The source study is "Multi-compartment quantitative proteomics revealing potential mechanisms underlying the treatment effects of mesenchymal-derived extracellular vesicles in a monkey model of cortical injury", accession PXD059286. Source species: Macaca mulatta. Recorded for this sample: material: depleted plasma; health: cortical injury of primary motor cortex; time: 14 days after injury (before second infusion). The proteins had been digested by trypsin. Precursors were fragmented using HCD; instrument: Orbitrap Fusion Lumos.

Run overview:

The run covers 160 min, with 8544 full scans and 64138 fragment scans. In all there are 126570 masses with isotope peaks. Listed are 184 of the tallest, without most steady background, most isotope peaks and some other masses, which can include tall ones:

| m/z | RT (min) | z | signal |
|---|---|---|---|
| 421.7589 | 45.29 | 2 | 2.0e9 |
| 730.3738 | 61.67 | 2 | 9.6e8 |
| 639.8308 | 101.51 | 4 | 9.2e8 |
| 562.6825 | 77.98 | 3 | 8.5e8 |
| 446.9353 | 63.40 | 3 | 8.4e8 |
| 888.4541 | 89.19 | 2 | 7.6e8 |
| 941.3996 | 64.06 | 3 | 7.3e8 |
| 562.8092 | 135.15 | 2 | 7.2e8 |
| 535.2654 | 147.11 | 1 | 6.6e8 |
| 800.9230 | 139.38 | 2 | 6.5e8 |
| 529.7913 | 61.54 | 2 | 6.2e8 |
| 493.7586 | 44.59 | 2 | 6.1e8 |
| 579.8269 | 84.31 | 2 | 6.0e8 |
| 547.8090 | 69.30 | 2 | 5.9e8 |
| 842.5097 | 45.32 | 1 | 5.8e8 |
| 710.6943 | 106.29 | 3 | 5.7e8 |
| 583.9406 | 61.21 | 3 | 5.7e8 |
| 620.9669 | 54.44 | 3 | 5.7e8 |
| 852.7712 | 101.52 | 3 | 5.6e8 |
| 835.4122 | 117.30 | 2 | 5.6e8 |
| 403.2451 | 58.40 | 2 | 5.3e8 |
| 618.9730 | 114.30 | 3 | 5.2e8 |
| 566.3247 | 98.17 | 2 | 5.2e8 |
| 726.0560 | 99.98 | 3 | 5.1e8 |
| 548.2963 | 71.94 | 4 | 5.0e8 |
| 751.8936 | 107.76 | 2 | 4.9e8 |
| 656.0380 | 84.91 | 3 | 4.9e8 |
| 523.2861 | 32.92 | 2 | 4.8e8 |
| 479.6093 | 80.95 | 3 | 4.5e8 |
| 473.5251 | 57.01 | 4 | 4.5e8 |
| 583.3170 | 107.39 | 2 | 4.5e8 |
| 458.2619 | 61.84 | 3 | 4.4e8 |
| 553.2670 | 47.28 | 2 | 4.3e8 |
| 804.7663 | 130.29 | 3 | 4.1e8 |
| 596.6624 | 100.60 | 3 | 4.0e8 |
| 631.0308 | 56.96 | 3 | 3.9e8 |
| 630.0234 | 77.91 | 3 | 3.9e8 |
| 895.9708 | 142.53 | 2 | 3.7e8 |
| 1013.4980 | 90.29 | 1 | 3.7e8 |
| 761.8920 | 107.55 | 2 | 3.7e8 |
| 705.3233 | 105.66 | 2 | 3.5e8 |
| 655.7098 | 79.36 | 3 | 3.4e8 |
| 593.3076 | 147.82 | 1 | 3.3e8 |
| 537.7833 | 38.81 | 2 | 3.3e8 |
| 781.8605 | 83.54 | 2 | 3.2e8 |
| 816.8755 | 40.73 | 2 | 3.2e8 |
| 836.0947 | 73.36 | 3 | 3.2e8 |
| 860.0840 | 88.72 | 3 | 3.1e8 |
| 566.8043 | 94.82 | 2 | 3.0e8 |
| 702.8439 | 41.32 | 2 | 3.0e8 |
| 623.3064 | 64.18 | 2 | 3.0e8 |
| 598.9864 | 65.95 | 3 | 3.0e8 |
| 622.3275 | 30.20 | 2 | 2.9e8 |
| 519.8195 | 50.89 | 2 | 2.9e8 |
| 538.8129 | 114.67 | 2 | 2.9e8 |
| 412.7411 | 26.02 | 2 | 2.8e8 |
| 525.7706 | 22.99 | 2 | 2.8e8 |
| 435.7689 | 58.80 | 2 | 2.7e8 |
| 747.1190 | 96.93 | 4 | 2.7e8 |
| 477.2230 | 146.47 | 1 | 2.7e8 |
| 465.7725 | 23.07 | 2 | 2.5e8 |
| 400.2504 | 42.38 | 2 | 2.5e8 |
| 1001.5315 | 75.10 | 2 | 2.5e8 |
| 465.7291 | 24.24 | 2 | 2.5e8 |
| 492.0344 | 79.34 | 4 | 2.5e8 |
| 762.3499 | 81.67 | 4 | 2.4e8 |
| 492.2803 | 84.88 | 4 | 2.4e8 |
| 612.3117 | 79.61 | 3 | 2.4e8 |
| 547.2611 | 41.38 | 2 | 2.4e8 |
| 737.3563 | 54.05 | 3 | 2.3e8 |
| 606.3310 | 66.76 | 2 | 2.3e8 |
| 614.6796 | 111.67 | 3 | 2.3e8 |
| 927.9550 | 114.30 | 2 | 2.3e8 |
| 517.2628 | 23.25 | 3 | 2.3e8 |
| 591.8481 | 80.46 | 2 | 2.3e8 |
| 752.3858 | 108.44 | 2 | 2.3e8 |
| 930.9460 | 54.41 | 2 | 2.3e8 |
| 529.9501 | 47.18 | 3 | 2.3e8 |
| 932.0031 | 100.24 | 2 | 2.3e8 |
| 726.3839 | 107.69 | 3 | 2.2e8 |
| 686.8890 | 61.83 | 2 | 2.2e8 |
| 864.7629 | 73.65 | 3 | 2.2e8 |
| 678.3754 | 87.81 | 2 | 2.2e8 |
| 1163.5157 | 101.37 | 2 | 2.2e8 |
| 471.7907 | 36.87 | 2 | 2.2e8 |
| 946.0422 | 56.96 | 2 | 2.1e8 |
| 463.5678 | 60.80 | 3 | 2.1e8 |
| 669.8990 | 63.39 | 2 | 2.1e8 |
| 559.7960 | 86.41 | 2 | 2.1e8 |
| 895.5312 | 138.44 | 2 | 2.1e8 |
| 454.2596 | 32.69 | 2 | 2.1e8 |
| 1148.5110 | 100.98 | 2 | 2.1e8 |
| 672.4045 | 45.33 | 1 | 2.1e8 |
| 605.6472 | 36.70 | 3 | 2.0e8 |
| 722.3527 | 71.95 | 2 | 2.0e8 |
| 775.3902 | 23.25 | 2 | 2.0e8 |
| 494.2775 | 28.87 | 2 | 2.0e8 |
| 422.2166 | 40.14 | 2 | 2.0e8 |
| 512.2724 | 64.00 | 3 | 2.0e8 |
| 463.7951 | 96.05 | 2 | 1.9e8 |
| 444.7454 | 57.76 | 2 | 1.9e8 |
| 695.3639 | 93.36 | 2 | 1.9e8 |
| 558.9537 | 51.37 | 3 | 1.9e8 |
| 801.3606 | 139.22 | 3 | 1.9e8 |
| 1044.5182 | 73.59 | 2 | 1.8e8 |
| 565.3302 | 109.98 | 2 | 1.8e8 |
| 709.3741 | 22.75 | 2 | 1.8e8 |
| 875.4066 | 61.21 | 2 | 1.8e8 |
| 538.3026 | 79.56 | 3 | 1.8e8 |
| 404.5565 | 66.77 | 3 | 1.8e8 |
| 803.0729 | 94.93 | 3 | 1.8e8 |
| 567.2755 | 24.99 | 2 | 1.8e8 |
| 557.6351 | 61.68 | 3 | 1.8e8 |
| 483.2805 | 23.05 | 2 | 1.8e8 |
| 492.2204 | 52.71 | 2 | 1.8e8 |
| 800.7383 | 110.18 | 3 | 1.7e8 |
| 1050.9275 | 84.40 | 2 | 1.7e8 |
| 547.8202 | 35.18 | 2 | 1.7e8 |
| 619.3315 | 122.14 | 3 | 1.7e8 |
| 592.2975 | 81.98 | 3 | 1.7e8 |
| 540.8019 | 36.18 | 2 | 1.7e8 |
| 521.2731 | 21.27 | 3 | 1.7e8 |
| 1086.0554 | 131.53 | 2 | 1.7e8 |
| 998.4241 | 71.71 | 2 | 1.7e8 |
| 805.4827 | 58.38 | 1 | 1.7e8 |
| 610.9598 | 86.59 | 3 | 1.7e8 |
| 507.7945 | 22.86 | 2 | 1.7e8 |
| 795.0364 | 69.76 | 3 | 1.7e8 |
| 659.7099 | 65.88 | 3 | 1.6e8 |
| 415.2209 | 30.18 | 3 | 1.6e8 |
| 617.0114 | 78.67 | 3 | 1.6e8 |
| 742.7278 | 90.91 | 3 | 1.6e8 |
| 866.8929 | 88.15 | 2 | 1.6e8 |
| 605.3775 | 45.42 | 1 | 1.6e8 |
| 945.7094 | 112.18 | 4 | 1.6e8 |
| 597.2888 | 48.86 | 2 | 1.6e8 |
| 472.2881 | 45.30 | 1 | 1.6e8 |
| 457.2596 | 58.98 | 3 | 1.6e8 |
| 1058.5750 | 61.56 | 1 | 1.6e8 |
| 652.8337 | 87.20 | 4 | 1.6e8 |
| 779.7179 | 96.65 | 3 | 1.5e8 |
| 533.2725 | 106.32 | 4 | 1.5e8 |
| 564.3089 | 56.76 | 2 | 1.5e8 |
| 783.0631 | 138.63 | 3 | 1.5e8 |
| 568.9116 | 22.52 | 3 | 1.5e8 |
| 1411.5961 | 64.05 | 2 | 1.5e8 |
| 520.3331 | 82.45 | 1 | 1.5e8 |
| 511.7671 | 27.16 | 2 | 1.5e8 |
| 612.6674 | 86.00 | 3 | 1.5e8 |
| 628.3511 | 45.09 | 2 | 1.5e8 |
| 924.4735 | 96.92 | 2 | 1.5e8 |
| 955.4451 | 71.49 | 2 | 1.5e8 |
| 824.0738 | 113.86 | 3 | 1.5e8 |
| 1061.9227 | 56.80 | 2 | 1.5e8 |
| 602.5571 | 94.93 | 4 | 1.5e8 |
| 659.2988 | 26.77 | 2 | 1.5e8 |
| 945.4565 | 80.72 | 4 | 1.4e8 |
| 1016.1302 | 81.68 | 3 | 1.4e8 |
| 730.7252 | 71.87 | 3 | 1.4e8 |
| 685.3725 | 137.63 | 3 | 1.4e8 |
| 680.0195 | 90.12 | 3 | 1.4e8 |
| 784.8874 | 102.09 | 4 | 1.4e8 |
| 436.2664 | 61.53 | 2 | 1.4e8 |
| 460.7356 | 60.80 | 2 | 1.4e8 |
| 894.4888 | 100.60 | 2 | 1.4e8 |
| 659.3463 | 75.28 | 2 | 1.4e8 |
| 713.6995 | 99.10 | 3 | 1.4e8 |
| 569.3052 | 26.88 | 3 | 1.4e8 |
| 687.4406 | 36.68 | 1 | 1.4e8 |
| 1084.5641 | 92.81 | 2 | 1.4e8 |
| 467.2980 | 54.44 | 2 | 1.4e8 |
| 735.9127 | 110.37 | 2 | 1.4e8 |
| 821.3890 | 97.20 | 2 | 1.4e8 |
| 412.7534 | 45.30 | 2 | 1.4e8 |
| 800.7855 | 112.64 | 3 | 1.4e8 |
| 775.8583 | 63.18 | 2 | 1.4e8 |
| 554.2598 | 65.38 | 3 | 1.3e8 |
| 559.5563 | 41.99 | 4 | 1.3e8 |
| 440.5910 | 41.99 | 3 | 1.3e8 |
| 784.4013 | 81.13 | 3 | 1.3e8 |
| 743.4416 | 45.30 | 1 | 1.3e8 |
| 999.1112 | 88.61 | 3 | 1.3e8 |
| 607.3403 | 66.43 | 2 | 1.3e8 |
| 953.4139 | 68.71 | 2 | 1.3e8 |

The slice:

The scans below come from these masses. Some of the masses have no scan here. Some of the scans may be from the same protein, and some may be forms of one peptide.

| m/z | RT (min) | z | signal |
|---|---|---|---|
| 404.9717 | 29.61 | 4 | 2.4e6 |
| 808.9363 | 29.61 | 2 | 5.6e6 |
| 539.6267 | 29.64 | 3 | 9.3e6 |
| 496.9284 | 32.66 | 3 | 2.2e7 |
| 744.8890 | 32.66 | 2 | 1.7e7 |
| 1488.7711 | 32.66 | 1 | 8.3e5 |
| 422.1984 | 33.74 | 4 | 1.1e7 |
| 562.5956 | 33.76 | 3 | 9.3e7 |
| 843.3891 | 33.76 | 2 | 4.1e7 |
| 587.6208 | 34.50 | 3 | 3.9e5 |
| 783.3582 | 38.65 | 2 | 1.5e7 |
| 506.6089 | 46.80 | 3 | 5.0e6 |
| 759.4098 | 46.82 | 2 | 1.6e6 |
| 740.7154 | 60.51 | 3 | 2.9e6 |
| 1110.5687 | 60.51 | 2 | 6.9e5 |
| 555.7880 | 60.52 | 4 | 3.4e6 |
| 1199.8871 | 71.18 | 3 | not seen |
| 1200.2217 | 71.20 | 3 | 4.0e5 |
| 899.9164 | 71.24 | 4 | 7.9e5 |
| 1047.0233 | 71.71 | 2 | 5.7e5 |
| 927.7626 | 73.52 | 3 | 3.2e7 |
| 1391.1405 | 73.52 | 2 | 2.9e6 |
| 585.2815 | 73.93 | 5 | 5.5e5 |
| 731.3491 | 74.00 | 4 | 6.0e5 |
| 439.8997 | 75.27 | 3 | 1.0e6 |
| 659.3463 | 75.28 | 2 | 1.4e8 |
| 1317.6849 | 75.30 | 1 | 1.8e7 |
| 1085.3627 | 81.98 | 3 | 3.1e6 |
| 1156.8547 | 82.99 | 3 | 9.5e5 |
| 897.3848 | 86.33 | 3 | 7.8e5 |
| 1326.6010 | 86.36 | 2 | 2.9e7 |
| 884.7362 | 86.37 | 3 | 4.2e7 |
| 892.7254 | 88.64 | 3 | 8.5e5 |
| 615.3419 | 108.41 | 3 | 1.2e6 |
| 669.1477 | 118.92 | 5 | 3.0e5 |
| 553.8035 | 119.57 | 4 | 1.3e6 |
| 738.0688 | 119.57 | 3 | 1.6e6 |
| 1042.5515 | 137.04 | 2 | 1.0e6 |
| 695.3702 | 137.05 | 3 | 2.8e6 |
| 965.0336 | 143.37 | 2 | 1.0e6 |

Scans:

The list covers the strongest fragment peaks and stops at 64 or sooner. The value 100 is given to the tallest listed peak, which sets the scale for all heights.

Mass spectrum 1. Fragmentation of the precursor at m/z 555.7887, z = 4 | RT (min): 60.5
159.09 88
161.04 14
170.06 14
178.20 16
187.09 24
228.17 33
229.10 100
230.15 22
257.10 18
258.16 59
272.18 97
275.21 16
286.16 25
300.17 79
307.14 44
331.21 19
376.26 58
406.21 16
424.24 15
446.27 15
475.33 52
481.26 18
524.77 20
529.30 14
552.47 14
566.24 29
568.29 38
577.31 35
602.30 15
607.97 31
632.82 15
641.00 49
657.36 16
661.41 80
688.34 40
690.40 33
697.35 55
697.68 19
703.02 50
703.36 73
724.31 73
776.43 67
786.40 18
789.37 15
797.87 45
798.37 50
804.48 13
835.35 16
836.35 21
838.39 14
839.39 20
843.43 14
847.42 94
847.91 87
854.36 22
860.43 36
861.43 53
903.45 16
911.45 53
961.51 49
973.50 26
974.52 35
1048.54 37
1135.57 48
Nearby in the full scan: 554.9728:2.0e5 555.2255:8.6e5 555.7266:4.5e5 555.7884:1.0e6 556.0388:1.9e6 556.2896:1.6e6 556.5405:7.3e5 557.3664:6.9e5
Shortlist:
1. IWVKVSDQESSNADWVTKK [very strong, 99%]
Source protein: Complement C2 (C2, F6YJW2)
Ion assignments: y2+ at 275.21, y3+ at 376.26, y4+ at 475.33, y5+ at 661.41, y5++ at 331.21, y6+ at 776.43, y7++ at 424.24, y8+ at 961.51, y8++ at 481.26, y9+ at 1048.54, y9++ at 524.77, y10+ at 1135.57, y10++ at 568.29, y11++ at 632.82, y14++ at 797.87, y16++ at 911.45, y16+++ at 607.97, y17+++ at 641.00, y18+++ at 703.02, b2+ at 300.17, y12-NH3++ at 688.34, y14-NH3++ at 789.37, a2+ at 272.18, int(VK) at 228.17, int(TK) at 230.15, int(WV-CO) at 258.16, int(WV) at 286.16, W immonium at 159.09, y18+++ isotope at 703.36, y14++ isotope at 798.37

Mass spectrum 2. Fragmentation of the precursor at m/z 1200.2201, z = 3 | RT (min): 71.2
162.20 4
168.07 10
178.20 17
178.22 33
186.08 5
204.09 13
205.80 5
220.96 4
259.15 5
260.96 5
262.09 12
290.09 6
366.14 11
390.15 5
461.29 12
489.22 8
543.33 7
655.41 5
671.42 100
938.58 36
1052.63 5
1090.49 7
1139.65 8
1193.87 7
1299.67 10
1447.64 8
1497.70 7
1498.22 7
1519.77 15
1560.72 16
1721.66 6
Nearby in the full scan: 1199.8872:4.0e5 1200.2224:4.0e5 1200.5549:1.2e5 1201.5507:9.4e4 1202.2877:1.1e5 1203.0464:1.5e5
Shortlist:
1. TC[+57.0215]QVN[+0.9840]GRWSGQTAIC[+57.0215]DNGAGYC[+57.0215]SNPGIPIGTRK with an M+2 precursor [moderate, 80%]
2. TC[+57.0215]QVNGRWSGQ[+0.9840]TAIC[+57.0215]DNGAGYC[+57.0215]SNPGIPIGTRK with an M+2 precursor [very weak, 5%]
Source protein: Complement C2 (C2, F6YJW2)
Ion assignments (top candidate): y4+ at 461.29, y6+ at 671.42, y9+ at 938.58, y10+ at 1052.63, y11+ at 1139.65, y12+ at 1299.67, y14+ at 1519.77, b2+ at 262.09, b3+ at 390.15, b4+ at 489.22, b9+ at 1090.49, b13+ at 1447.64, b14+ at 1560.72, prec-NH3+++ at 1193.87

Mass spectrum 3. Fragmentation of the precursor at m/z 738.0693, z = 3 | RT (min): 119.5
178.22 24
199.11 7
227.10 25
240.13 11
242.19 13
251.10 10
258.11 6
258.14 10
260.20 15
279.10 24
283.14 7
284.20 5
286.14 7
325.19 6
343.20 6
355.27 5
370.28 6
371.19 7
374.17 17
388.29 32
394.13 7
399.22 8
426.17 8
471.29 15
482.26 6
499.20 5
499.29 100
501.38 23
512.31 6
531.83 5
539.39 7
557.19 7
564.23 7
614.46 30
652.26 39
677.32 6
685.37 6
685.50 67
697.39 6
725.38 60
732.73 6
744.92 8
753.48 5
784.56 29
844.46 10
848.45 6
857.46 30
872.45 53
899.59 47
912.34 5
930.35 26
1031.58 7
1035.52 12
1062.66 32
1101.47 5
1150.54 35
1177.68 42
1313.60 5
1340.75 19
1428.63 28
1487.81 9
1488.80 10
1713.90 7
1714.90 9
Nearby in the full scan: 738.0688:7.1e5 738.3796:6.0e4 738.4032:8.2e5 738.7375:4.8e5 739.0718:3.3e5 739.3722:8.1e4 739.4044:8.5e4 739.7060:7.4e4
Shortlist:
1. KEAGIPEFYDYDVALIKLK [very strong, 99%]
Source protein: Complement C2 (C2, F6YJW2)
Ion assignments: y2+ at 260.20, y3+ at 388.29, y4+ at 501.38, y5+ at 614.46, y6+ at 685.50, y7+ at 784.56, y8+ at 899.59, y9+ at 1062.66, y9++ at 531.83, y10+ at 1177.68, y11+ at 1340.75, y12+ at 1487.81, y14+ at 1713.90, y14++ at 857.46, b2+ at 258.14, b5+ at 499.29, b7+ at 725.38, b8+ at 872.45, b9+ at 1035.52, b10+ at 1150.54, b11+ at 1313.60, b12+ at 1428.63, y2-H2O+ at 242.19, y3-H2O+ at 370.28, y14-H2O++ at 848.45, b2-H2O+ at 240.13, b5-NH3+ at 482.26, a5+ at 471.29, a7+ at 697.39, a8+ at 844.46, int(PE-CO) at 199.11, int(PE) at 227.10, int(YD-CO) at 251.10, int(EAG) at 258.11, int(YD) at 279.10, int(VAL) at 284.20, int(DVA) at 286.14, int(LIK) at 355.27, int(EAGI) at 371.19, int(PEF) at 374.17, int(DYD) at 394.13, int(DVAL) at 399.22, int(FYD) at 426.17, int(YDYD) at 557.19, int(PEFYD) at 652.26, y12+ isotope at 1488.80, y14+ isotope at 1714.90

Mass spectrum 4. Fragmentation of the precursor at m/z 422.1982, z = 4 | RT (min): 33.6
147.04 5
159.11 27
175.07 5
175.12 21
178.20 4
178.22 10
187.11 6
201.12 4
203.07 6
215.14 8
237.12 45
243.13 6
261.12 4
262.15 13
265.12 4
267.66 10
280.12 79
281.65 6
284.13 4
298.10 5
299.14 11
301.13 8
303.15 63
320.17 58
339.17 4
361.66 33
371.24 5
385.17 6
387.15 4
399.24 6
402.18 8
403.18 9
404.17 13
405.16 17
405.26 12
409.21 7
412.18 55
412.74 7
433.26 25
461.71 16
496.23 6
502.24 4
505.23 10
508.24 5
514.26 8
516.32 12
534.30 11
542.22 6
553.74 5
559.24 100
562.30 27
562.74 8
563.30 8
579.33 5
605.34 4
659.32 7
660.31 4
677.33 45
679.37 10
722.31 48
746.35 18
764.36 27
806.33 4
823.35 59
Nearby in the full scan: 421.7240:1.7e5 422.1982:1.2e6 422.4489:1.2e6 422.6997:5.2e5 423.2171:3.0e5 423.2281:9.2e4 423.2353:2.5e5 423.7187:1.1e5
Shortlist:
1. YRLEDSVTYHC[+57.0215]SR [very strong, 99%]
Source protein: Complement C2 (C2, F6YJW2)
Ion assignments: y1+ at 175.12, y2+ at 262.15, y4+ at 559.24, y4++ at 280.12, y5+ at 722.31, y5++ at 361.66, y6+ at 823.35, y6++ at 412.18, y7++ at 461.71, y8++ at 505.23, y9++ at 562.74, y12+++ at 508.24, b2+ at 320.17, b3+ at 433.26, b4+ at 562.30, b4++ at 281.65, b5+ at 677.33, b5++ at 339.17, b6+ at 764.36, y3-H2O+ at 404.17, y3-NH3+ at 405.16, y4-NH3+ at 542.22, y6-NH3+ at 806.33, y6-H2O++ at 403.18, y8-H2O++ at 496.23, y9-H2O++ at 553.74, b2-NH3+ at 303.15, b5-H2O+ at 659.32, b6-H2O+ at 746.35, a3+ at 405.26, a4+ at 534.30, int(SV-CO) at 159.11, int(DS-CO) at 175.07, int(SV) at 187.11, int(VT) at 201.12, int(DS) at 203.07, int(LE-CO) at 215.14, int(TY-CO) at 237.12, int(LE) at 243.13, int(TY) at 265.12, int(HC[+57.0215]) at 298.10, int(YH) at 301.13, int(RLE) at 399.24, int(TYH) at 402.18, int(RLED) at 514.26

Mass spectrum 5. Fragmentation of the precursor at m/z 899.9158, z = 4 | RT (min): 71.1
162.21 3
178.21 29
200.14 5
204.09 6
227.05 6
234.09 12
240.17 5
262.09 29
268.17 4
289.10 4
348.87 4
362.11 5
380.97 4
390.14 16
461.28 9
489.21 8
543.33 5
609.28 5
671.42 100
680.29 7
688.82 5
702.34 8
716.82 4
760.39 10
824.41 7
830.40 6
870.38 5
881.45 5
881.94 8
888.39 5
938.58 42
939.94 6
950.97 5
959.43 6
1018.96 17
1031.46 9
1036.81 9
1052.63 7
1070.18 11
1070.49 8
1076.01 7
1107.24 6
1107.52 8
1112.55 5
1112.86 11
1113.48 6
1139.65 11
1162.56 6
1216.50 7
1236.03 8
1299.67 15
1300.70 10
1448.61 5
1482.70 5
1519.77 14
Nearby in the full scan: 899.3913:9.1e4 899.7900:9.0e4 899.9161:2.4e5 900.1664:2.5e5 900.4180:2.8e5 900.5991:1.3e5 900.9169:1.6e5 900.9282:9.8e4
Shortlist:
1. TC[+57.0215]QVN[+0.9840]GRWSGQTAIC[+57.0215]DNGAGYC[+57.0215]SNPGIPIGTRK [moderate, 65%]
2. TC[+57.0215]QVNGRWSGQTAIC[+57.0215]DN[+0.9840]GAGYC[+57.0215]SNPGIPIGTRK [very weak, 5%]
The fragments leave the site open.
Source protein: Complement C2 (C2, F6YJW2), if the peptide is right
Ion assignments (top candidate): y4+ at 461.28, y6+ at 671.42, y9+ at 938.58, y10+ at 1052.63, y11+ at 1139.65, y12+ at 1299.67, y14+ at 1519.77, y14++ at 760.39, y16++ at 824.41, y17++ at 881.45, y19++ at 1018.96, y29+++ at 1036.81, y31+++ at 1112.55, b2+ at 262.09, b3+ at 390.14, b4+ at 489.21, b12++ at 688.82, b12-NH3++ at 680.29, a2+ at 234.09, int(PGI) at 268.17, int(C[+57.0215]Q) at 289.10, int(C[+57.0215]SN) at 362.11

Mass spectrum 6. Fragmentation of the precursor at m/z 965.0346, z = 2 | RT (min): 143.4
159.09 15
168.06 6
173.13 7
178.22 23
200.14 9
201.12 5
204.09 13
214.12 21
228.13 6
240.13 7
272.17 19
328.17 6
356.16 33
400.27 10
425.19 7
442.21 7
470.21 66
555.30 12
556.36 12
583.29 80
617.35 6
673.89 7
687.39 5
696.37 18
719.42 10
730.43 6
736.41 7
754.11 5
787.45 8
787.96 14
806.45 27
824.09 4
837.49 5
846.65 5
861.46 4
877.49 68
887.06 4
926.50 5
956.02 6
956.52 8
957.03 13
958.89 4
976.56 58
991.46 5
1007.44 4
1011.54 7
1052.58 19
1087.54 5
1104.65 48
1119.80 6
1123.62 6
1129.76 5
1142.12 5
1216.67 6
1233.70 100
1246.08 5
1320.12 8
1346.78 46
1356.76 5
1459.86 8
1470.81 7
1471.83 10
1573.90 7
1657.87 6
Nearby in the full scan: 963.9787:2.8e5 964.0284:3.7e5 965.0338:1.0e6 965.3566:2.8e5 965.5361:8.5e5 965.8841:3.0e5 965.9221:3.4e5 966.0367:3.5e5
Shortlist:
1. C[+39.9949]LVNLIEKVASYGVKPR [moderate, 70%]
Source protein: Complement C2 (C2, F6YJW2), if the peptide is right
Ion assignments: y2+ at 272.17, y3+ at 400.27, y5+ at 556.36, y6+ at 719.42, y7+ at 806.45, y8+ at 877.49, y9+ at 976.56, y10+ at 1104.65, y11+ at 1233.70, y11++ at 617.35, y12+ at 1346.78, y12++ at 673.89, y13+ at 1459.86, y13++ at 730.43, y14+ at 1573.90, y14++ at 787.45, b3+ at 356.16, b4+ at 470.21, b5+ at 583.29, b6+ at 696.37, b9+ at 1052.58, b10+ at 1123.62, y11-NH3+ at 1216.67, a3+ at 328.17, a4+ at 442.21, a5+ at 555.30, prec-H2O++ at 956.02, prec-NH3++ at 956.52, int(NL-CO) at 200.14, int(VN) at 214.12, int(NL) at 228.13, y14++ isotope at 787.96, prec-NH3++ isotope at 957.03

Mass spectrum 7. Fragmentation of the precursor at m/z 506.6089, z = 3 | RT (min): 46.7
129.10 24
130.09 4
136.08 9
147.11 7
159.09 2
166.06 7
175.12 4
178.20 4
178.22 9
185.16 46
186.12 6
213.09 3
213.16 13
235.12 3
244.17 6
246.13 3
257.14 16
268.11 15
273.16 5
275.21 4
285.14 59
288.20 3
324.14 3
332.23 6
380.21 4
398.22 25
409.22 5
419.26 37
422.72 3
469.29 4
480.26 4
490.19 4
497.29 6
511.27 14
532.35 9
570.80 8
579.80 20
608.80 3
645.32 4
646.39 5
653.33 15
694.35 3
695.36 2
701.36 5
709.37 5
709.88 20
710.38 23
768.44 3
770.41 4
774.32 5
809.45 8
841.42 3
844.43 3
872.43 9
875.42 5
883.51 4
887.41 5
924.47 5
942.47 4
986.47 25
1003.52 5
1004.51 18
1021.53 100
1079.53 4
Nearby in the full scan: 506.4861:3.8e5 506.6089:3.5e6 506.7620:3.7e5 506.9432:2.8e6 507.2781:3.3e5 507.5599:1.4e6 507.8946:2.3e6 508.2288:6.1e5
Shortlist:
1. VLFHPDYNISGKK [very strong, 99%]
Source protein: Complement C2 (C2, F6YJW2)
Ion assignments: y1+ at 147.11, y2+ at 275.21, y3+ at 332.23, y4+ at 419.26, y5+ at 532.35, y6+ at 646.39, y7+ at 809.45, y8+ at 924.47, y9+ at 1021.53, y9++ at 511.27, y10++ at 579.80, y11++ at 653.33, y12++ at 709.88, b2+ at 213.16, b4+ at 497.29, b6+ at 709.37, b7+ at 872.43, b8+ at 986.47, y1-H2O+ at 129.10, y1-NH3+ at 130.09, y9-H2O+ at 1003.52, y9-NH3+ at 1004.51, y10-H2O++ at 570.80, y12-NH3++ at 701.36, a2+ at 185.16, a4+ at 469.29, a7+ at 844.43, int(GK) at 186.12, int(PD) at 213.09, int(HP) at 235.12, int(FH-CO) at 257.14, int(SGK) at 273.16, int(FH) at 285.14, int(LFH) at 398.22, int(PDYN) at 490.19, Y immonium at 136.08, y12++ isotope at 710.38

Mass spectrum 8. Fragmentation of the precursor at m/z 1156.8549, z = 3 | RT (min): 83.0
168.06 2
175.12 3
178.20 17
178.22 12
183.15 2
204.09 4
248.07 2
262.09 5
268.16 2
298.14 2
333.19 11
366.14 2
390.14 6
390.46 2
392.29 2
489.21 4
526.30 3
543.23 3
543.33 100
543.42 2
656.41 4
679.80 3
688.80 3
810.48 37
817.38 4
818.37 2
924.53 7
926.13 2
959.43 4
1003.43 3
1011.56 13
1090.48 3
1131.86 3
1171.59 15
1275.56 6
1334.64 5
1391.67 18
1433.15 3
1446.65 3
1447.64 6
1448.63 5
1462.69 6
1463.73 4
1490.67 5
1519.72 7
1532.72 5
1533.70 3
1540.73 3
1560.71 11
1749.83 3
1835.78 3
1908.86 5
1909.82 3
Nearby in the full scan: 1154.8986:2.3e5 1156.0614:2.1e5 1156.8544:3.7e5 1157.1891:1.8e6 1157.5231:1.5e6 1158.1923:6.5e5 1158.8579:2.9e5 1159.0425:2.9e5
Shortlist:
1. TC[+57.0215]QVN[+0.9840]GRWSGQTAIC[+57.0215]DNGAGYC[+57.0215]SNPGIPIGTR [very strong, 98%]
Source protein: Complement C2 (C2, F6YJW2)
Ion assignments: y1+ at 175.12, y3+ at 333.19, y5+ at 543.33, y6+ at 656.41, y8+ at 810.48, y9+ at 924.53, y10+ at 1011.56, y11+ at 1171.59, y12+ at 1334.64, y13+ at 1391.67, y14+ at 1462.69, y15+ at 1519.72, y16++ at 817.38, y18+ at 1908.86, y27++ at 1433.15, y28++ at 1490.67, b2+ at 262.09, b3+ at 390.14, b4+ at 489.21, b8+ at 1003.43, b9+ at 1090.48, b11+ at 1275.56, b12++ at 688.80, b13+ at 1447.64, b14+ at 1560.71, b16+ at 1835.78, y5-NH3+ at 526.30, b12-H2O++ at 679.80, a14+ at 1532.72, int(C[+57.0215]S) at 248.07, int(PGI) at 268.16

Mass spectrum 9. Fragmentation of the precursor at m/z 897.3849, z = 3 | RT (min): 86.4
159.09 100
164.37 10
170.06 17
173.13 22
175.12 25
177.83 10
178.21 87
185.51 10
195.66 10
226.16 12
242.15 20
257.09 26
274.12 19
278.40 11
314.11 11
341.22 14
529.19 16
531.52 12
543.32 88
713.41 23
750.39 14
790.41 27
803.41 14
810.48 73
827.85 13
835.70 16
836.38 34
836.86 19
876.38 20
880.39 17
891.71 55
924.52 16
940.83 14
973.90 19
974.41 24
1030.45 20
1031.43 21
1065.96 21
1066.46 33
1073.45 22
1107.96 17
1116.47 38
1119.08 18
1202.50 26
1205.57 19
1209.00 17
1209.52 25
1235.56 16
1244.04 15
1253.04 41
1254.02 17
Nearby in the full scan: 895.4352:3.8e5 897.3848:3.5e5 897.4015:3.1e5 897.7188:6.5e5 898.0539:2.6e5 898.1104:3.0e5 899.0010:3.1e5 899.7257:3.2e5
Shortlist: not identified

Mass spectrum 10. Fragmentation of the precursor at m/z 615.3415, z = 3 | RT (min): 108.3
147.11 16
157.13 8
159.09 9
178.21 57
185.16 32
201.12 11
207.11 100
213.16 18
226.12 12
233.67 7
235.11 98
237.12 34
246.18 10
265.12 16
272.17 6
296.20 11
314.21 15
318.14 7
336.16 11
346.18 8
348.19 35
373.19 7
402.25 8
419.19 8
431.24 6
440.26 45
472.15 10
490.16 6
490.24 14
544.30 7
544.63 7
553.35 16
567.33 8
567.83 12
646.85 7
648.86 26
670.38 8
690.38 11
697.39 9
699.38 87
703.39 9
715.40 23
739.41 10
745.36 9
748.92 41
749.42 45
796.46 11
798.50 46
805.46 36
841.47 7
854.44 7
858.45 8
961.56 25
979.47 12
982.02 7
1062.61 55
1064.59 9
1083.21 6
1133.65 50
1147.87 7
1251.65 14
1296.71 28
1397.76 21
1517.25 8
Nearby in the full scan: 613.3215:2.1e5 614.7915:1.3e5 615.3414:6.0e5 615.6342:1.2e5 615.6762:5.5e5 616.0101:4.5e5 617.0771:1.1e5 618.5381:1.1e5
Shortlist:
1. YALVTYATYPRIWVK [very strong, 99%]
Source protein: Complement C2 (C2, F6YJW2)
Ion assignments: y1+ at 147.11, y2+ at 246.18, y6+ at 798.50, y7+ at 961.56, y8+ at 1062.61, y9+ at 1133.65, y9++ at 567.33, y10+ at 1296.71, y10++ at 648.86, y11+ at 1397.76, y11++ at 699.38, y12++ at 748.92, y13++ at 805.46, b2+ at 235.11, b3+ at 348.19, y11-H2O++ at 690.38, y13-H2O++ at 796.46, a2+ at 207.11, int(LV-CO) at 185.16, int(VT) at 201.12, int(LV) at 213.16, int(TY-CO) at 237.12, int(TY) at 265.12, int(LVT-H2O) at 296.20, int(LVT) at 314.21, int(TYA-H2O) at 318.14, int(TYA) at 336.16, W immonium at 159.09, y12++ isotope at 749.42

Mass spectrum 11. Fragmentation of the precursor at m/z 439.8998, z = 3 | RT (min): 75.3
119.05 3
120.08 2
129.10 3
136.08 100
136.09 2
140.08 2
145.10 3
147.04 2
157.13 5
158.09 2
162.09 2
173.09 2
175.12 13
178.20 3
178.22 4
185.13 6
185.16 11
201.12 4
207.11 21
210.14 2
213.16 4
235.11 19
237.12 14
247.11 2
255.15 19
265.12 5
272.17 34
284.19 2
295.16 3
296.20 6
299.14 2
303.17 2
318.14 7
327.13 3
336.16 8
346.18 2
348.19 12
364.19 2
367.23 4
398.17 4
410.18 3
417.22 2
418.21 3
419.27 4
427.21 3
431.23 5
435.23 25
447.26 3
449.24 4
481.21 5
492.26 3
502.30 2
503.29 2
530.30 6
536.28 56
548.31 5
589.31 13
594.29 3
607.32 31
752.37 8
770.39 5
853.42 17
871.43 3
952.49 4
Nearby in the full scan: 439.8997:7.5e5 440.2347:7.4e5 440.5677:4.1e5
Relative to scan 10, this peptide measures about 526.33 Da lighter. The peaks in common include scan 10's b2+ and b3+. Moved by the same mass: that scan's y6+ to 272.17 (y2+ here), y7+ to 435.23 (y3+ here), y8+ to 536.28 (y4+ here), y9+ to 607.32 (y5+ here), y10+ to 770.39 (y6+ here).
Shortlist:
1. YALVTYATYPR [very strong, 99%]
Source protein: Complement C2 (C2, F6YJW2)
Ion assignments: y1+ at 175.12, y2+ at 272.17, y3+ at 435.23, y4+ at 536.28, y5+ at 607.32, y6+ at 770.39, y7+ at 871.43, b2+ at 235.11, b3+ at 348.19, b4+ at 447.26, b5+ at 548.31, y1-NH3+ at 158.09, y2-NH3+ at 255.15, y3-NH3+ at 418.21, y5-H2O+ at 589.31, y5-H2O++ at 295.16, y6-H2O+ at 752.37, y7-H2O+ at 853.42, y7-H2O++ at 427.21, y8-H2O+ at 952.49, b5-H2O+ at 530.30, a2+ at 207.11, a4+ at 419.27, int(AT-CO) at 145.10, int(AL-CO) at 157.13, int(AT) at 173.09, int(AL) at 185.13, int(LV-CO) at 185.16, int(VT) at 201.12, int(LV) at 213.16, int(TY-CO) at 237.12, int(TY-H2O) at 247.11, int(TY) at 265.12, int(TYA-H2O) at 318.14, int(TYA) at 336.16, int(VTY-H2O) at 346.18, int(VTY) at 364.19, Y immonium at 136.08

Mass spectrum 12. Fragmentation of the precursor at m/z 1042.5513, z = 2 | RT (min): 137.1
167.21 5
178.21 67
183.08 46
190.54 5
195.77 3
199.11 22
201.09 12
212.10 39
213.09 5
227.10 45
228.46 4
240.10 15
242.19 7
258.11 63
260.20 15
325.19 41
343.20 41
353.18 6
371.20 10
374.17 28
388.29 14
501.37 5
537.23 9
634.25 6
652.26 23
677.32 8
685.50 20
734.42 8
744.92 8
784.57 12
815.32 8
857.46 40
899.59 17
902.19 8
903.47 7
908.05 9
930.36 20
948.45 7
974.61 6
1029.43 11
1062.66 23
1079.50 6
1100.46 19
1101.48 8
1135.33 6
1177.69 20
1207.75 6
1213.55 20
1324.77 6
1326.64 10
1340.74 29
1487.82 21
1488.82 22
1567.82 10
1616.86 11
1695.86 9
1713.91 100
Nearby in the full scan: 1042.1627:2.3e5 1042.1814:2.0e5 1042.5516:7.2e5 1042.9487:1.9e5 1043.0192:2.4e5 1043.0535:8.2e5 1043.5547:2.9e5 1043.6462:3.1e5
Against scan 3, this peptide measures about 128.10 Da lighter. Recurring here: scan 3's y7+, y8+, y9+, y10+, y11+, y12+, y14+ and y14++. Moved by the same mass: that scan's b5+ to 371.20 (b4+ here).
Shortlist:
1. EAGIPEFYDYDVALIKLK [very strong, 99%]
Source protein: Complement C2 (C2, F6YJW2)
Ion assignments: y2+ at 260.20, y3+ at 388.29, y4+ at 501.37, y6+ at 685.50, y7+ at 784.57, y8+ at 899.59, y9+ at 1062.66, y10+ at 1177.69, y11+ at 1340.74, y12+ at 1487.82, y13+ at 1616.86, y14+ at 1713.91, y14++ at 857.46, b2+ at 201.09, b3+ at 258.11, b4+ at 371.20, y2-H2O+ at 242.19, b2-H2O+ at 183.08, b3-H2O+ at 240.10, b4-H2O+ at 353.18, a4+ at 343.20, int(PE-CO) at 199.11, int(PE) at 227.10, int(PEF) at 374.17, int(PEFY) at 537.23, int(PEFYD) at 652.26, int(PEFYDY) at 815.32, y12+ isotope at 1488.82

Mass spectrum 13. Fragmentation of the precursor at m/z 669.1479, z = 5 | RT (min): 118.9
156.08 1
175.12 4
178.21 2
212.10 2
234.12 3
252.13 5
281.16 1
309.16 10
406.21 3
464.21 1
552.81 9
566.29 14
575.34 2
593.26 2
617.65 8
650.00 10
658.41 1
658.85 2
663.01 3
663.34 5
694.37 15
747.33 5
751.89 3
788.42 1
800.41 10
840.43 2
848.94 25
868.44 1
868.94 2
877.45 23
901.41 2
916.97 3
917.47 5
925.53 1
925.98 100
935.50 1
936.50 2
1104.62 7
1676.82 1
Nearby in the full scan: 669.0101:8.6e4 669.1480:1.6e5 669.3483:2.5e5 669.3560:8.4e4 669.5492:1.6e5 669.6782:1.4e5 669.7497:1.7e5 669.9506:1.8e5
Shortlist:
1. VLFHPDYNISGKKEAGIPEFYDYDVALIK [weak, 60%]
Source protein: Complement C2 (C2, F6YJW2), if the peptide is right
Ion assignments: y6+ at 658.41, y8+ at 936.50, b17++ at 935.50, y15-NH3++ at 848.94

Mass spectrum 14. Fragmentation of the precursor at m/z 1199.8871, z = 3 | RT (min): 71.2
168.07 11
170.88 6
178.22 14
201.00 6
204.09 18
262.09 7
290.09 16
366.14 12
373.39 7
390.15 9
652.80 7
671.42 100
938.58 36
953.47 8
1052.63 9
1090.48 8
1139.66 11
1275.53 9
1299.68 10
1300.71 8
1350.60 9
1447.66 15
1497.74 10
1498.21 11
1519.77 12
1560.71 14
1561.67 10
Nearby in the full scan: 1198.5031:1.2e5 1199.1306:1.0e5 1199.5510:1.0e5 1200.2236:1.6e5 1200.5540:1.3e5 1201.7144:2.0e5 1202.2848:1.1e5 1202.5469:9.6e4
Shortlist:
1. TC[+57.0215]QVN[+0.9840]GRWSGQTAIC[+57.0215]DNGAGYC[+57.0215]SNPGIPIGTRK with an M+1 precursor [strong, 85%]
Source protein: Complement C2 (C2, F6YJW2)
Ion assignments: y6+ at 671.42, y9+ at 938.58, y10+ at 1052.63, y11+ at 1139.66, y12+ at 1299.68, y14+ at 1519.77, b2+ at 262.09, b3+ at 390.15, b9+ at 1090.48

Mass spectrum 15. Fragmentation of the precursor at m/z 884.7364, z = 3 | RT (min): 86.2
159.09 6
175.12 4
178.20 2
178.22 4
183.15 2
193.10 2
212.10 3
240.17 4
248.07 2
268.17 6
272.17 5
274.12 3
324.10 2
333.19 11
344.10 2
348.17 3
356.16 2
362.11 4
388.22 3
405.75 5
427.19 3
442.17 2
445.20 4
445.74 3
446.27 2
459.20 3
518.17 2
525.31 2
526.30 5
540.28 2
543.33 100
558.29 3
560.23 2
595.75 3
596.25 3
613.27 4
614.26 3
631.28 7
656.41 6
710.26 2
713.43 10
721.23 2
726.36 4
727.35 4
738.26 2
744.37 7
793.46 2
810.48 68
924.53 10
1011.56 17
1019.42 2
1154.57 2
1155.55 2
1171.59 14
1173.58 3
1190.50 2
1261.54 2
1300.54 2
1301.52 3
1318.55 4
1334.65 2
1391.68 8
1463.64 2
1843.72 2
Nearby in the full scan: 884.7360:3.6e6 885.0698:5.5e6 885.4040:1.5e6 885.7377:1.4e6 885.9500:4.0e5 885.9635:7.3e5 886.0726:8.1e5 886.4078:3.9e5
Against scan 8, the neutral mass is about 816.36 Da lighter. Shared peaks include scan 8's y5+, y6+, y8+, y9+, y10+, y11+, y12+ and y13+. Shifted by that mass: that scan's b9+ to 274.12 (b2+ here), b11+ to 459.20 (b4+ here), b13+ to 631.28 (b6+ here), b14+ to 744.37 (b7+ here), b16+ to 1019.42 (b9+ here).
Shortlist:
1. WSGQTAIC[+57.0215]DNGAGYC[+57.0215]SNPGIPIGTR [very strong, 99%]
Source protein: Complement C2 (C2, F6YJW2)
Ion assignments: y1+ at 175.12, y3+ at 333.19, y4+ at 446.27, y5+ at 543.33, y5++ at 272.17, y6+ at 656.41, y7+ at 713.43, y8+ at 810.48, y8++ at 405.75, y9+ at 924.53, y10+ at 1011.56, y11+ at 1171.59, y12+ at 1334.65, y13+ at 1391.68, b2+ at 274.12, b4+ at 459.20, b6+ at 631.28, b7+ at 744.37, b9+ at 1019.42, b11+ at 1190.50, b12+ at 1261.54, b13+ at 1318.55, y5-H2O+ at 525.31, y5-NH3+ at 526.30, y8-NH3+ at 793.46, y11-NH3+ at 1154.57, b4-NH3+ at 442.17, b6-H2O+ at 613.27, b6-NH3+ at 614.26, b7-H2O+ at 726.36, b13-H2O+ at 1300.54, b13-NH3+ at 1301.52, int(NP) at 212.10, int(C[+57.0215]S) at 248.07, int(PGI) at 268.17, int(YC[+57.0215]) at 324.10, int(C[+57.0215]SN-H2O) at 344.10, int(SNPG) at 356.16, int(C[+57.0215]SN) at 362.11, W immonium at 159.09

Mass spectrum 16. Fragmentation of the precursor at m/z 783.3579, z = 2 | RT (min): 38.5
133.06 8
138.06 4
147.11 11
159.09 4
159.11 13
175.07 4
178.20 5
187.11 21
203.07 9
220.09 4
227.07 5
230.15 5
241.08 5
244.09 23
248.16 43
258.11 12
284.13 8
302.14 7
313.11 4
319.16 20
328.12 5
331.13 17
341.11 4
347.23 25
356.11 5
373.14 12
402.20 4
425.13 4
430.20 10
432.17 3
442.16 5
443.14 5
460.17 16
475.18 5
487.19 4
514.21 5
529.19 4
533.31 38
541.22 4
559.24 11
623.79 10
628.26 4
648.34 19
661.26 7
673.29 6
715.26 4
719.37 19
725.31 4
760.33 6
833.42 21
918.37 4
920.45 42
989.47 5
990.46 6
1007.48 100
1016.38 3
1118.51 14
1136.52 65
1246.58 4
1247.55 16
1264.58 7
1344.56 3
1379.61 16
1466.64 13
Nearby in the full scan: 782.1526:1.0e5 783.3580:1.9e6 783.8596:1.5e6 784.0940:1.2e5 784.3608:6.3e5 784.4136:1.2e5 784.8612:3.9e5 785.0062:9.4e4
Shortlist:
1. VSDQESSNADWVTK [very strong, 99%]
Source protein: Complement C2 (C2, F6YJW2)
Ion assignments: y1+ at 147.11, y2+ at 248.16, y3+ at 347.23, y4+ at 533.31, y5+ at 648.34, y6+ at 719.37, y7+ at 833.42, y8+ at 920.45, y9+ at 1007.48, y10+ at 1136.52, y11+ at 1264.58, y12+ at 1379.61, y13+ at 1466.64, b2+ at 187.11, b3+ at 302.14, b4+ at 430.20, b5+ at 559.24, y2-H2O+ at 230.15, y9-H2O+ at 989.47, y9-NH3+ at 990.46, y10-H2O+ at 1118.51, y11-H2O+ at 1246.58, y11-NH3+ at 1247.55, y11-H2O++ at 623.79, y13-NH3++ at 725.31, b3-H2O+ at 284.13, b5-H2O+ at 541.22, b6-H2O+ at 628.26, b10-NH3+ at 1016.38, a2+ at 159.11, a4+ at 402.20, int(SS) at 175.07, int(SD) at 203.07, int(DQ) at 244.09, int(QE) at 258.11, int(SDQ-H2O) at 313.11, int(SDQ) at 331.13, int(DQE) at 373.14, int(QESS) at 432.17, int(SDQE) at 460.17, int(NADW) at 487.19, W immonium at 159.09

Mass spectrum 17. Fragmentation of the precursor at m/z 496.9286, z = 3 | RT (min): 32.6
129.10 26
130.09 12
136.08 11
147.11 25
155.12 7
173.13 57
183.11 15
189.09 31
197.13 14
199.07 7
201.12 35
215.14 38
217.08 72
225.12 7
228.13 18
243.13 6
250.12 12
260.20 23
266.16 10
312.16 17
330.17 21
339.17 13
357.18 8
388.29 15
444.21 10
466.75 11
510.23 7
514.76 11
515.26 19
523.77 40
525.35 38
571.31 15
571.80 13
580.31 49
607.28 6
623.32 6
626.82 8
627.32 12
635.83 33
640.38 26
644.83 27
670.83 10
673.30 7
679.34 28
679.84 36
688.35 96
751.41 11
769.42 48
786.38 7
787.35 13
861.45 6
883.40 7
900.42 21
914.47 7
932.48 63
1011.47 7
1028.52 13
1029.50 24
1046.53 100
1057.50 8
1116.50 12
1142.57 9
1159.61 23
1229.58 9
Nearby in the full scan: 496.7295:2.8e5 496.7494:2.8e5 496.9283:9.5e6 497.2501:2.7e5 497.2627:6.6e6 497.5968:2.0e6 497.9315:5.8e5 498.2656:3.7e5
Shortlist:
1. LSEINYEDHKLK [very strong, 99%]
Source protein: Complement C2 (C2, F6YJW2)
Ion assignments: y1+ at 147.11, y2+ at 260.20, y3+ at 388.29, y4+ at 525.35, y5+ at 640.38, y6+ at 769.42, y7+ at 932.48, y7++ at 466.75, y8+ at 1046.53, y8++ at 523.77, y9+ at 1159.61, y9++ at 580.31, y10++ at 644.83, y11++ at 688.35, b2+ at 201.12, b3+ at 330.17, b10+ at 1229.58, y1-H2O+ at 129.10, y1-NH3+ at 130.09, y6-H2O+ at 751.41, y7-H2O+ at 914.47, y8-H2O+ at 1028.52, y8-NH3+ at 1029.50, y8-H2O++ at 514.76, y8-NH3++ at 515.26, y9-H2O++ at 571.31, y9-NH3++ at 571.80, y10-H2O++ at 635.83, y11-H2O++ at 679.34, y11-NH3++ at 679.84, b2-H2O+ at 183.11, b3-H2O+ at 312.16, a2+ at 173.13, int(SE-CO) at 189.09, int(SE-H2O) at 199.07, int(EI-CO) at 215.14, int(SE) at 217.08, int(EI-H2O) at 225.12, int(IN) at 228.13, int(EI) at 243.13, int(HK) at 266.16, int(EIN-H2O) at 339.17, int(EIN) at 357.18, int(SEIN) at 444.21, int(EDHK) at 510.23, Y immonium at 136.08

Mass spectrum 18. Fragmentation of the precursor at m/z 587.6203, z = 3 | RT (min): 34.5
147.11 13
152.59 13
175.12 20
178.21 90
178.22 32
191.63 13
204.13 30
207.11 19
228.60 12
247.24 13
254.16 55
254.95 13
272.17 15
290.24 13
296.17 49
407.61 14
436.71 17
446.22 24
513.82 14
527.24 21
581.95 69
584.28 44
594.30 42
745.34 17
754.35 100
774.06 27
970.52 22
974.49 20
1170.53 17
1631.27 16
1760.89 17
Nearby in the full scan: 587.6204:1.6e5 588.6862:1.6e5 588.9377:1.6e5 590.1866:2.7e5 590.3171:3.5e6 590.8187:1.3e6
Shortlist:
1. PRPQDFENGEYRPR [strong, 90%]
Source protein: Complement C2 (C2, F6YJW2)
Ion assignments: y1+ at 175.12, y2+ at 272.17, y4++ at 296.17, y7++ at 446.22, y9++ at 584.28, y12++ at 754.35, b2+ at 254.16, b5+ at 594.30, b10+ at 1170.53, b12++ at 745.34, prec-NH3+++ at 581.95

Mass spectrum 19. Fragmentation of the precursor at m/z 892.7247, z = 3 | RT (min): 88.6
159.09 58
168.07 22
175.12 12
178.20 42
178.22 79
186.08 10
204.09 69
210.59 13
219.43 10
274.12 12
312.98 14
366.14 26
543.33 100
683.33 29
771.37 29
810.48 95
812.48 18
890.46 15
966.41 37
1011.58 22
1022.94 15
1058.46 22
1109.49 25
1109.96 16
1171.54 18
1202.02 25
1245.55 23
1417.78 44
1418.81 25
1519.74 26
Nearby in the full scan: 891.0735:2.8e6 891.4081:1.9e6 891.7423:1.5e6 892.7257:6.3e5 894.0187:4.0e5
Shortlist:
1. WSGQTAIC[+57.0215]DNGAGYC[+57.0215]SNPGIPIGTR, carrying an aluminium ion in place of three protons (+23.958 Da) at an undetermined site [weak, 40%]
Source protein: Complement C2 (C2, F6YJW2), if the peptide is right
Ion assignments: y1+ at 175.12, y5+ at 543.33, y8+ at 810.48, y15+ at 1519.74, y21++ at 1109.49, y23++ at 1202.02, y24++ at 1245.55, b2+ at 274.12, W immonium at 159.09

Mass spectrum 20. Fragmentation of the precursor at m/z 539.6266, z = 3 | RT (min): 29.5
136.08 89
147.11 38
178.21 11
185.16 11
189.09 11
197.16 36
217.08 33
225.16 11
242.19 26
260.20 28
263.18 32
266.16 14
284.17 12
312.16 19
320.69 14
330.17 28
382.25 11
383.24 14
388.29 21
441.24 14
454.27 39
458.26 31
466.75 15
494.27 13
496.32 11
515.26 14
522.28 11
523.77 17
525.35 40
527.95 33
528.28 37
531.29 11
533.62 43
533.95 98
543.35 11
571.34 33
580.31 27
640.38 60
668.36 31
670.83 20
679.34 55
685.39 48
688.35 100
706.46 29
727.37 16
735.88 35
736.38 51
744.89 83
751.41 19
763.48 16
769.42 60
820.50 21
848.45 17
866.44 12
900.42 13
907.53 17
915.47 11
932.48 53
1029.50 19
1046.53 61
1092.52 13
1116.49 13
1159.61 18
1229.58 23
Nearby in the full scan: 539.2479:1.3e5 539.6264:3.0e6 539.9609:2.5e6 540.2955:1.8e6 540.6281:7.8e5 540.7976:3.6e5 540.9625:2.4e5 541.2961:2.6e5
Compared with scan 17, the neutral mass is about 128.09 Da heavier. Recurring here: scan 17's y6+, y7+, y7++, y8+, y8++, y9+, y9++ and y11++. Shifted by that mass: that scan's b3+ to 458.26 (b4+ here).
Shortlist:
1. KLSEINYEDHKLK [very strong, 99%]
Source protein: Complement C2 (C2, F6YJW2)
Ion assignments: y1+ at 147.11, y2+ at 260.20, y3+ at 388.29, y4+ at 525.35, y4++ at 263.18, y5+ at 640.38, y5++ at 320.69, y6+ at 769.42, y7+ at 932.48, y7++ at 466.75, y8+ at 1046.53, y8++ at 523.77, y9+ at 1159.61, y9++ at 580.31, y11++ at 688.35, y12++ at 744.89, b2+ at 242.19, b4+ at 458.26, b5+ at 571.34, b6+ at 685.39, b7+ at 848.45, b9+ at 1092.52, b10+ at 1229.58, b11++ at 679.34, b12++ at 735.88, y6-H2O+ at 751.41, y8-NH3+ at 1029.50, y12-NH3++ at 736.38, b2-NH3+ at 225.16, b4-NH3+ at 441.24, b6-NH3+ at 668.36, b11-NH3++ at 670.83, b12-NH3++ at 727.37, a5+ at 543.35, prec-H2O+++ at 533.62, prec-NH3+++ at 533.95, int(SE-CO) at 189.09, int(SE) at 217.08, int(HK) at 266.16, int(LSE-H2O) at 312.16, int(LSE) at 330.17, int(DHKL) at 494.27, Y immonium at 136.08

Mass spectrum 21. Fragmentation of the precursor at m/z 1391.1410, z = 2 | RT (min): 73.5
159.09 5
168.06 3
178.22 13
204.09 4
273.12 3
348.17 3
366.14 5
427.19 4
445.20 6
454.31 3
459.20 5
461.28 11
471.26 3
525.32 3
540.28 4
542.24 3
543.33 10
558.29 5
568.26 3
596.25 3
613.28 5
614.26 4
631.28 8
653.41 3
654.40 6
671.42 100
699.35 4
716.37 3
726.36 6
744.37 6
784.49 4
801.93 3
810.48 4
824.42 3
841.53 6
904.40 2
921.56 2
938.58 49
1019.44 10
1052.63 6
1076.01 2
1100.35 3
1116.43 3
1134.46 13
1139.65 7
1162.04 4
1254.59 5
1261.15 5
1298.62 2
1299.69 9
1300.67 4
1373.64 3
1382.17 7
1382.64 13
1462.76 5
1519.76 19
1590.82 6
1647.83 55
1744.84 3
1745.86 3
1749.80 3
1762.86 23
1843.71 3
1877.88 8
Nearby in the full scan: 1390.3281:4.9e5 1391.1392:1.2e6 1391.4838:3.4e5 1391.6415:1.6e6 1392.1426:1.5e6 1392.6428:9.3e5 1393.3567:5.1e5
Against scan 15, this peptide measures about 129.08 Da heavier. The peaks in common include scan 15's b4+, b6+, b7+ and b9+.
Shortlist:
1. WSGQTAIC[+57.0215]DN[+0.9840]GAGYC[+57.0215]SNPGIPIGTRK [very strong, 99%]
Source protein: Complement C2 (C2, F6YJW2)
Ion assignments: y4+ at 461.28, y6+ at 671.42, y7+ at 784.49, y8+ at 841.53, y9+ at 938.58, y10+ at 1052.63, y11+ at 1139.65, y12+ at 1299.69, y13+ at 1462.76, y14+ at 1519.76, y15+ at 1590.82, y16+ at 1647.83, y16++ at 824.42, y17+ at 1762.86, y18+ at 1877.88, y20++ at 1076.01, y22++ at 1162.04, y24++ at 1254.59, b4+ at 459.20, b6+ at 631.28, b7+ at 744.37, b8+ at 904.40, b9+ at 1019.44, b10+ at 1134.46, b17+ at 1843.71, y6-H2O+ at 653.41, y6-NH3+ at 654.40, y9-NH3+ at 921.56, y17-H2O+ at 1744.84, b5-H2O+ at 542.24, b6-H2O+ at 613.28, b6-NH3+ at 614.26, b7-H2O+ at 726.36, b10-H2O+ at 1116.43, a7+ at 716.37, prec-NH3++ at 1382.64, int(SGQ) at 273.12, int(PIGTR) at 525.32, W immonium at 159.09

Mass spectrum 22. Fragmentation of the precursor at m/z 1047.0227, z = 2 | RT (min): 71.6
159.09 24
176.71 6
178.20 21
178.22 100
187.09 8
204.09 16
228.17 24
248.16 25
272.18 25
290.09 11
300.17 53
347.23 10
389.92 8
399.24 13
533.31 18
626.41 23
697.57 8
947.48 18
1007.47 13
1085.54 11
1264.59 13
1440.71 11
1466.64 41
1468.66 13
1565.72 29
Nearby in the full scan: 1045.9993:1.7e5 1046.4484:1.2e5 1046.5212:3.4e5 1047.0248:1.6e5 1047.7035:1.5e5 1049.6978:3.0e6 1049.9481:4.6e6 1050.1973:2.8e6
Shortlist:
1. IWVKVSDQESSNADWVTK with an M+1 precursor [very strong, 99%]
Source protein: Complement C2 (C2, F6YJW2)
Ion assignments: y2+ at 248.16, y3+ at 347.23, y4+ at 533.31, y9+ at 1007.47, y11+ at 1264.59, y13+ at 1466.64, y14+ at 1565.72, b2+ at 300.17, b3+ at 399.24, b5+ at 626.41, a2+ at 272.18, int(VK) at 228.17, W immonium at 159.09

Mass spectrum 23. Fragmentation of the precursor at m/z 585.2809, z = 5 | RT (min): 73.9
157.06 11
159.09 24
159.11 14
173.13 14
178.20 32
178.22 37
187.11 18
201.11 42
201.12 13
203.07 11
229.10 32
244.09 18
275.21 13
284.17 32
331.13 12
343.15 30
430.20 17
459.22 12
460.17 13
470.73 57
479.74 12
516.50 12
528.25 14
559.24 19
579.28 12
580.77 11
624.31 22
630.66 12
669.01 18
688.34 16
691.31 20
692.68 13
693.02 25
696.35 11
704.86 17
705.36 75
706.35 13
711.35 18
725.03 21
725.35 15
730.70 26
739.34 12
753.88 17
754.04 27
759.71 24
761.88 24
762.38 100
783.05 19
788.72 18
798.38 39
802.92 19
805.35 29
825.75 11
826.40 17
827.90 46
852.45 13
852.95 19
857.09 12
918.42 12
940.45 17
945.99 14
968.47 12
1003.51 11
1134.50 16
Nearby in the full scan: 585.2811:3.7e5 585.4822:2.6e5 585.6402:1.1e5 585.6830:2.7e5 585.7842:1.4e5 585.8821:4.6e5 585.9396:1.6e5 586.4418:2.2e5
Against scan 16, this peptide measures about 1356.67 Da heavier. Recurring here: that scan's b2+, b4+ and b5+.
Shortlist:
1. VSDQESSNADWVTKKLSEINYEDHK [very strong, 99%]
Source protein: Complement C2 (C2, F6YJW2)
Ion assignments: y2+ at 284.17, y4+ at 528.25, y5+ at 691.31, y6+ at 805.35, y7+ at 918.42, y9+ at 1134.50, y10++ at 624.31, y11++ at 688.34, y11+++ at 459.22, y13++ at 802.92, y14++ at 852.45, y15+++ at 630.66, y16+++ at 669.01, y17+++ at 692.68, y18+++ at 730.70, y19+++ at 759.71, y20+++ at 788.72, b2+ at 187.11, b4+ at 430.20, b5+ at 559.24, a2+ at 159.11, int(SDQ) at 331.13, int(SDQE) at 460.17, W immonium at 159.09, y17+++ isotope at 693.02, y14++ isotope at 852.95

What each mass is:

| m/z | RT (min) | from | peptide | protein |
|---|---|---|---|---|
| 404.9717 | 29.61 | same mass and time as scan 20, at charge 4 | KLSEINYEDHKLK | Complement C2 (F6YJW2) |
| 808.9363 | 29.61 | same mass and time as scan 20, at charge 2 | KLSEINYEDHKLK | Complement C2 (F6YJW2) |
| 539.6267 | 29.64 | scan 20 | KLSEINYEDHKLK | Complement C2 (F6YJW2) |
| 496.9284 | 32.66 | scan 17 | LSEINYEDHKLK | Complement C2 (F6YJW2) |
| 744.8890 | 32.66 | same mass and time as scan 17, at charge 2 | LSEINYEDHKLK | Complement C2 (F6YJW2) |
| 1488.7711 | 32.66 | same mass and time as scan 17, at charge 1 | LSEINYEDHKLK | Complement C2 (F6YJW2) |
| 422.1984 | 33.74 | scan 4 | YRLEDSVTYHC[+57.0215]SR | Complement C2 (F6YJW2) |
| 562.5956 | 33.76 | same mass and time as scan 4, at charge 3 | YRLEDSVTYHC[+57.0215]SR | Complement C2 (F6YJW2) |
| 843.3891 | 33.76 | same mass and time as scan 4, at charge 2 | YRLEDSVTYHC[+57.0215]SR | Complement C2 (F6YJW2) |
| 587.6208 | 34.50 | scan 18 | PRPQDFENGEYRPR | Complement C2 (F6YJW2) |
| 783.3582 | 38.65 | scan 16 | VSDQESSNADWVTK | Complement C2 (F6YJW2) |
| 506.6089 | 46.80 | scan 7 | VLFHPDYNISGKK | Complement C2 (F6YJW2) |
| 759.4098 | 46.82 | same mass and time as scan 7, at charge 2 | VLFHPDYNISGKK | Complement C2 (F6YJW2) |
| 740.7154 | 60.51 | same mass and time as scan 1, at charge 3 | IWVKVSDQESSNADWVTKK | Complement C2 (F6YJW2) |
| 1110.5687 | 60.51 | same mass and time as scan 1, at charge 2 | IWVKVSDQESSNADWVTKK | Complement C2 (F6YJW2) |
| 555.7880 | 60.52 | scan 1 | IWVKVSDQESSNADWVTKK | Complement C2 (F6YJW2) |
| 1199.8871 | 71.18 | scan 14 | TC[+57.0215]QVN[+0.9840]GRWSGQTAIC[+57.0215]DNGAGYC[+57.0215]SNPGIPIGTRK with an M+1 precursor | Complement C2 (F6YJW2) |
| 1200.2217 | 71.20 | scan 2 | TC[+57.0215]QVN[+0.9840]GRWSGQTAIC[+57.0215]DNGAGYC[+57.0215]SNPGIPIGTRK with an M+2 precursor (uncertain) | Complement C2 (F6YJW2) |
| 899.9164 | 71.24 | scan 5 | TC[+57.0215]QVN[+0.9840]GRWSGQTAIC[+57.0215]DNGAGYC[+57.0215]SNPGIPIGTRK (uncertain) | Complement C2 (F6YJW2), if the peptide is right |
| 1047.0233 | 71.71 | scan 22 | IWVKVSDQESSNADWVTK with an M+1 precursor | Complement C2 (F6YJW2) |
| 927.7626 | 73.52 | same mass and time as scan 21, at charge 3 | WSGQTAIC[+57.0215]DN[+0.9840]GAGYC[+57.0215]SNPGIPIGTRK | Complement C2 (F6YJW2) |
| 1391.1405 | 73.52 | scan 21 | WSGQTAIC[+57.0215]DN[+0.9840]GAGYC[+57.0215]SNPGIPIGTRK | Complement C2 (F6YJW2) |
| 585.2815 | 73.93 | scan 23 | VSDQESSNADWVTKKLSEINYEDHK | Complement C2 (F6YJW2) |
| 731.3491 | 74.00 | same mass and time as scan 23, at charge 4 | VSDQESSNADWVTKKLSEINYEDHK | Complement C2 (F6YJW2) |
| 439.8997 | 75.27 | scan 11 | YALVTYATYPR | Complement C2 (F6YJW2) |
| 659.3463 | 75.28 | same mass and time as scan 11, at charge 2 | YALVTYATYPR | Complement C2 (F6YJW2) |
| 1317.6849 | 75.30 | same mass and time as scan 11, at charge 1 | YALVTYATYPR | Complement C2 (F6YJW2) |
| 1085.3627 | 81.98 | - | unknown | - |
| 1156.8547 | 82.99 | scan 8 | TC[+57.0215]QVN[+0.9840]GRWSGQTAIC[+57.0215]DNGAGYC[+57.0215]SNPGIPIGTR | Complement C2 (F6YJW2) |
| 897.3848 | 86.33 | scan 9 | unknown | - |
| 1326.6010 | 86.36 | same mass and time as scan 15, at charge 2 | WSGQTAIC[+57.0215]DNGAGYC[+57.0215]SNPGIPIGTR | Complement C2 (F6YJW2) |
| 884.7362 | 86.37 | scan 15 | WSGQTAIC[+57.0215]DNGAGYC[+57.0215]SNPGIPIGTR | Complement C2 (F6YJW2) |
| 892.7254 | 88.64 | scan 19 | WSGQTAIC[+57.0215]DNGAGYC[+57.0215]SNPGIPIGTR with an aluminium ion in place of three protons (+23.958 Da); the site is not settled (only a guess) | Complement C2 (F6YJW2), if the peptide is right |
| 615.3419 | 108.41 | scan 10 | YALVTYATYPRIWVK | Complement C2 (F6YJW2) |
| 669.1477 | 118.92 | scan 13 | VLFHPDYNISGKKEAGIPEFYDYDVALIK (uncertain) | Complement C2 (F6YJW2), if the peptide is right |
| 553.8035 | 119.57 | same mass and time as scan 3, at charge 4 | KEAGIPEFYDYDVALIKLK | Complement C2 (F6YJW2) |
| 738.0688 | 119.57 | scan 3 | KEAGIPEFYDYDVALIKLK | Complement C2 (F6YJW2) |
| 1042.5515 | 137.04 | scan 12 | EAGIPEFYDYDVALIKLK | Complement C2 (F6YJW2) |
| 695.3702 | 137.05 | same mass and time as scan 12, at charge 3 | EAGIPEFYDYDVALIKLK | Complement C2 (F6YJW2) |
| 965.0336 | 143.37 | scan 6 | C[+39.9949]LVNLIEKVASYGVKPR (uncertain) | Complement C2 (F6YJW2), if the peptide is right |

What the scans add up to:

- Scans 1, 2, 3, 4, 7, 8, 10, 11, 12, 14, 15, 16, 17, 18, 20, 21, 22 and 23: 17 peptides of Complement C2 (C2, F6YJW2). These scans cover residues 606-619, 646-678, 683-695, 811-852 and 1054-1084 of its 1265 residues. Scans 5, 6, 13 and 19 may belong here too.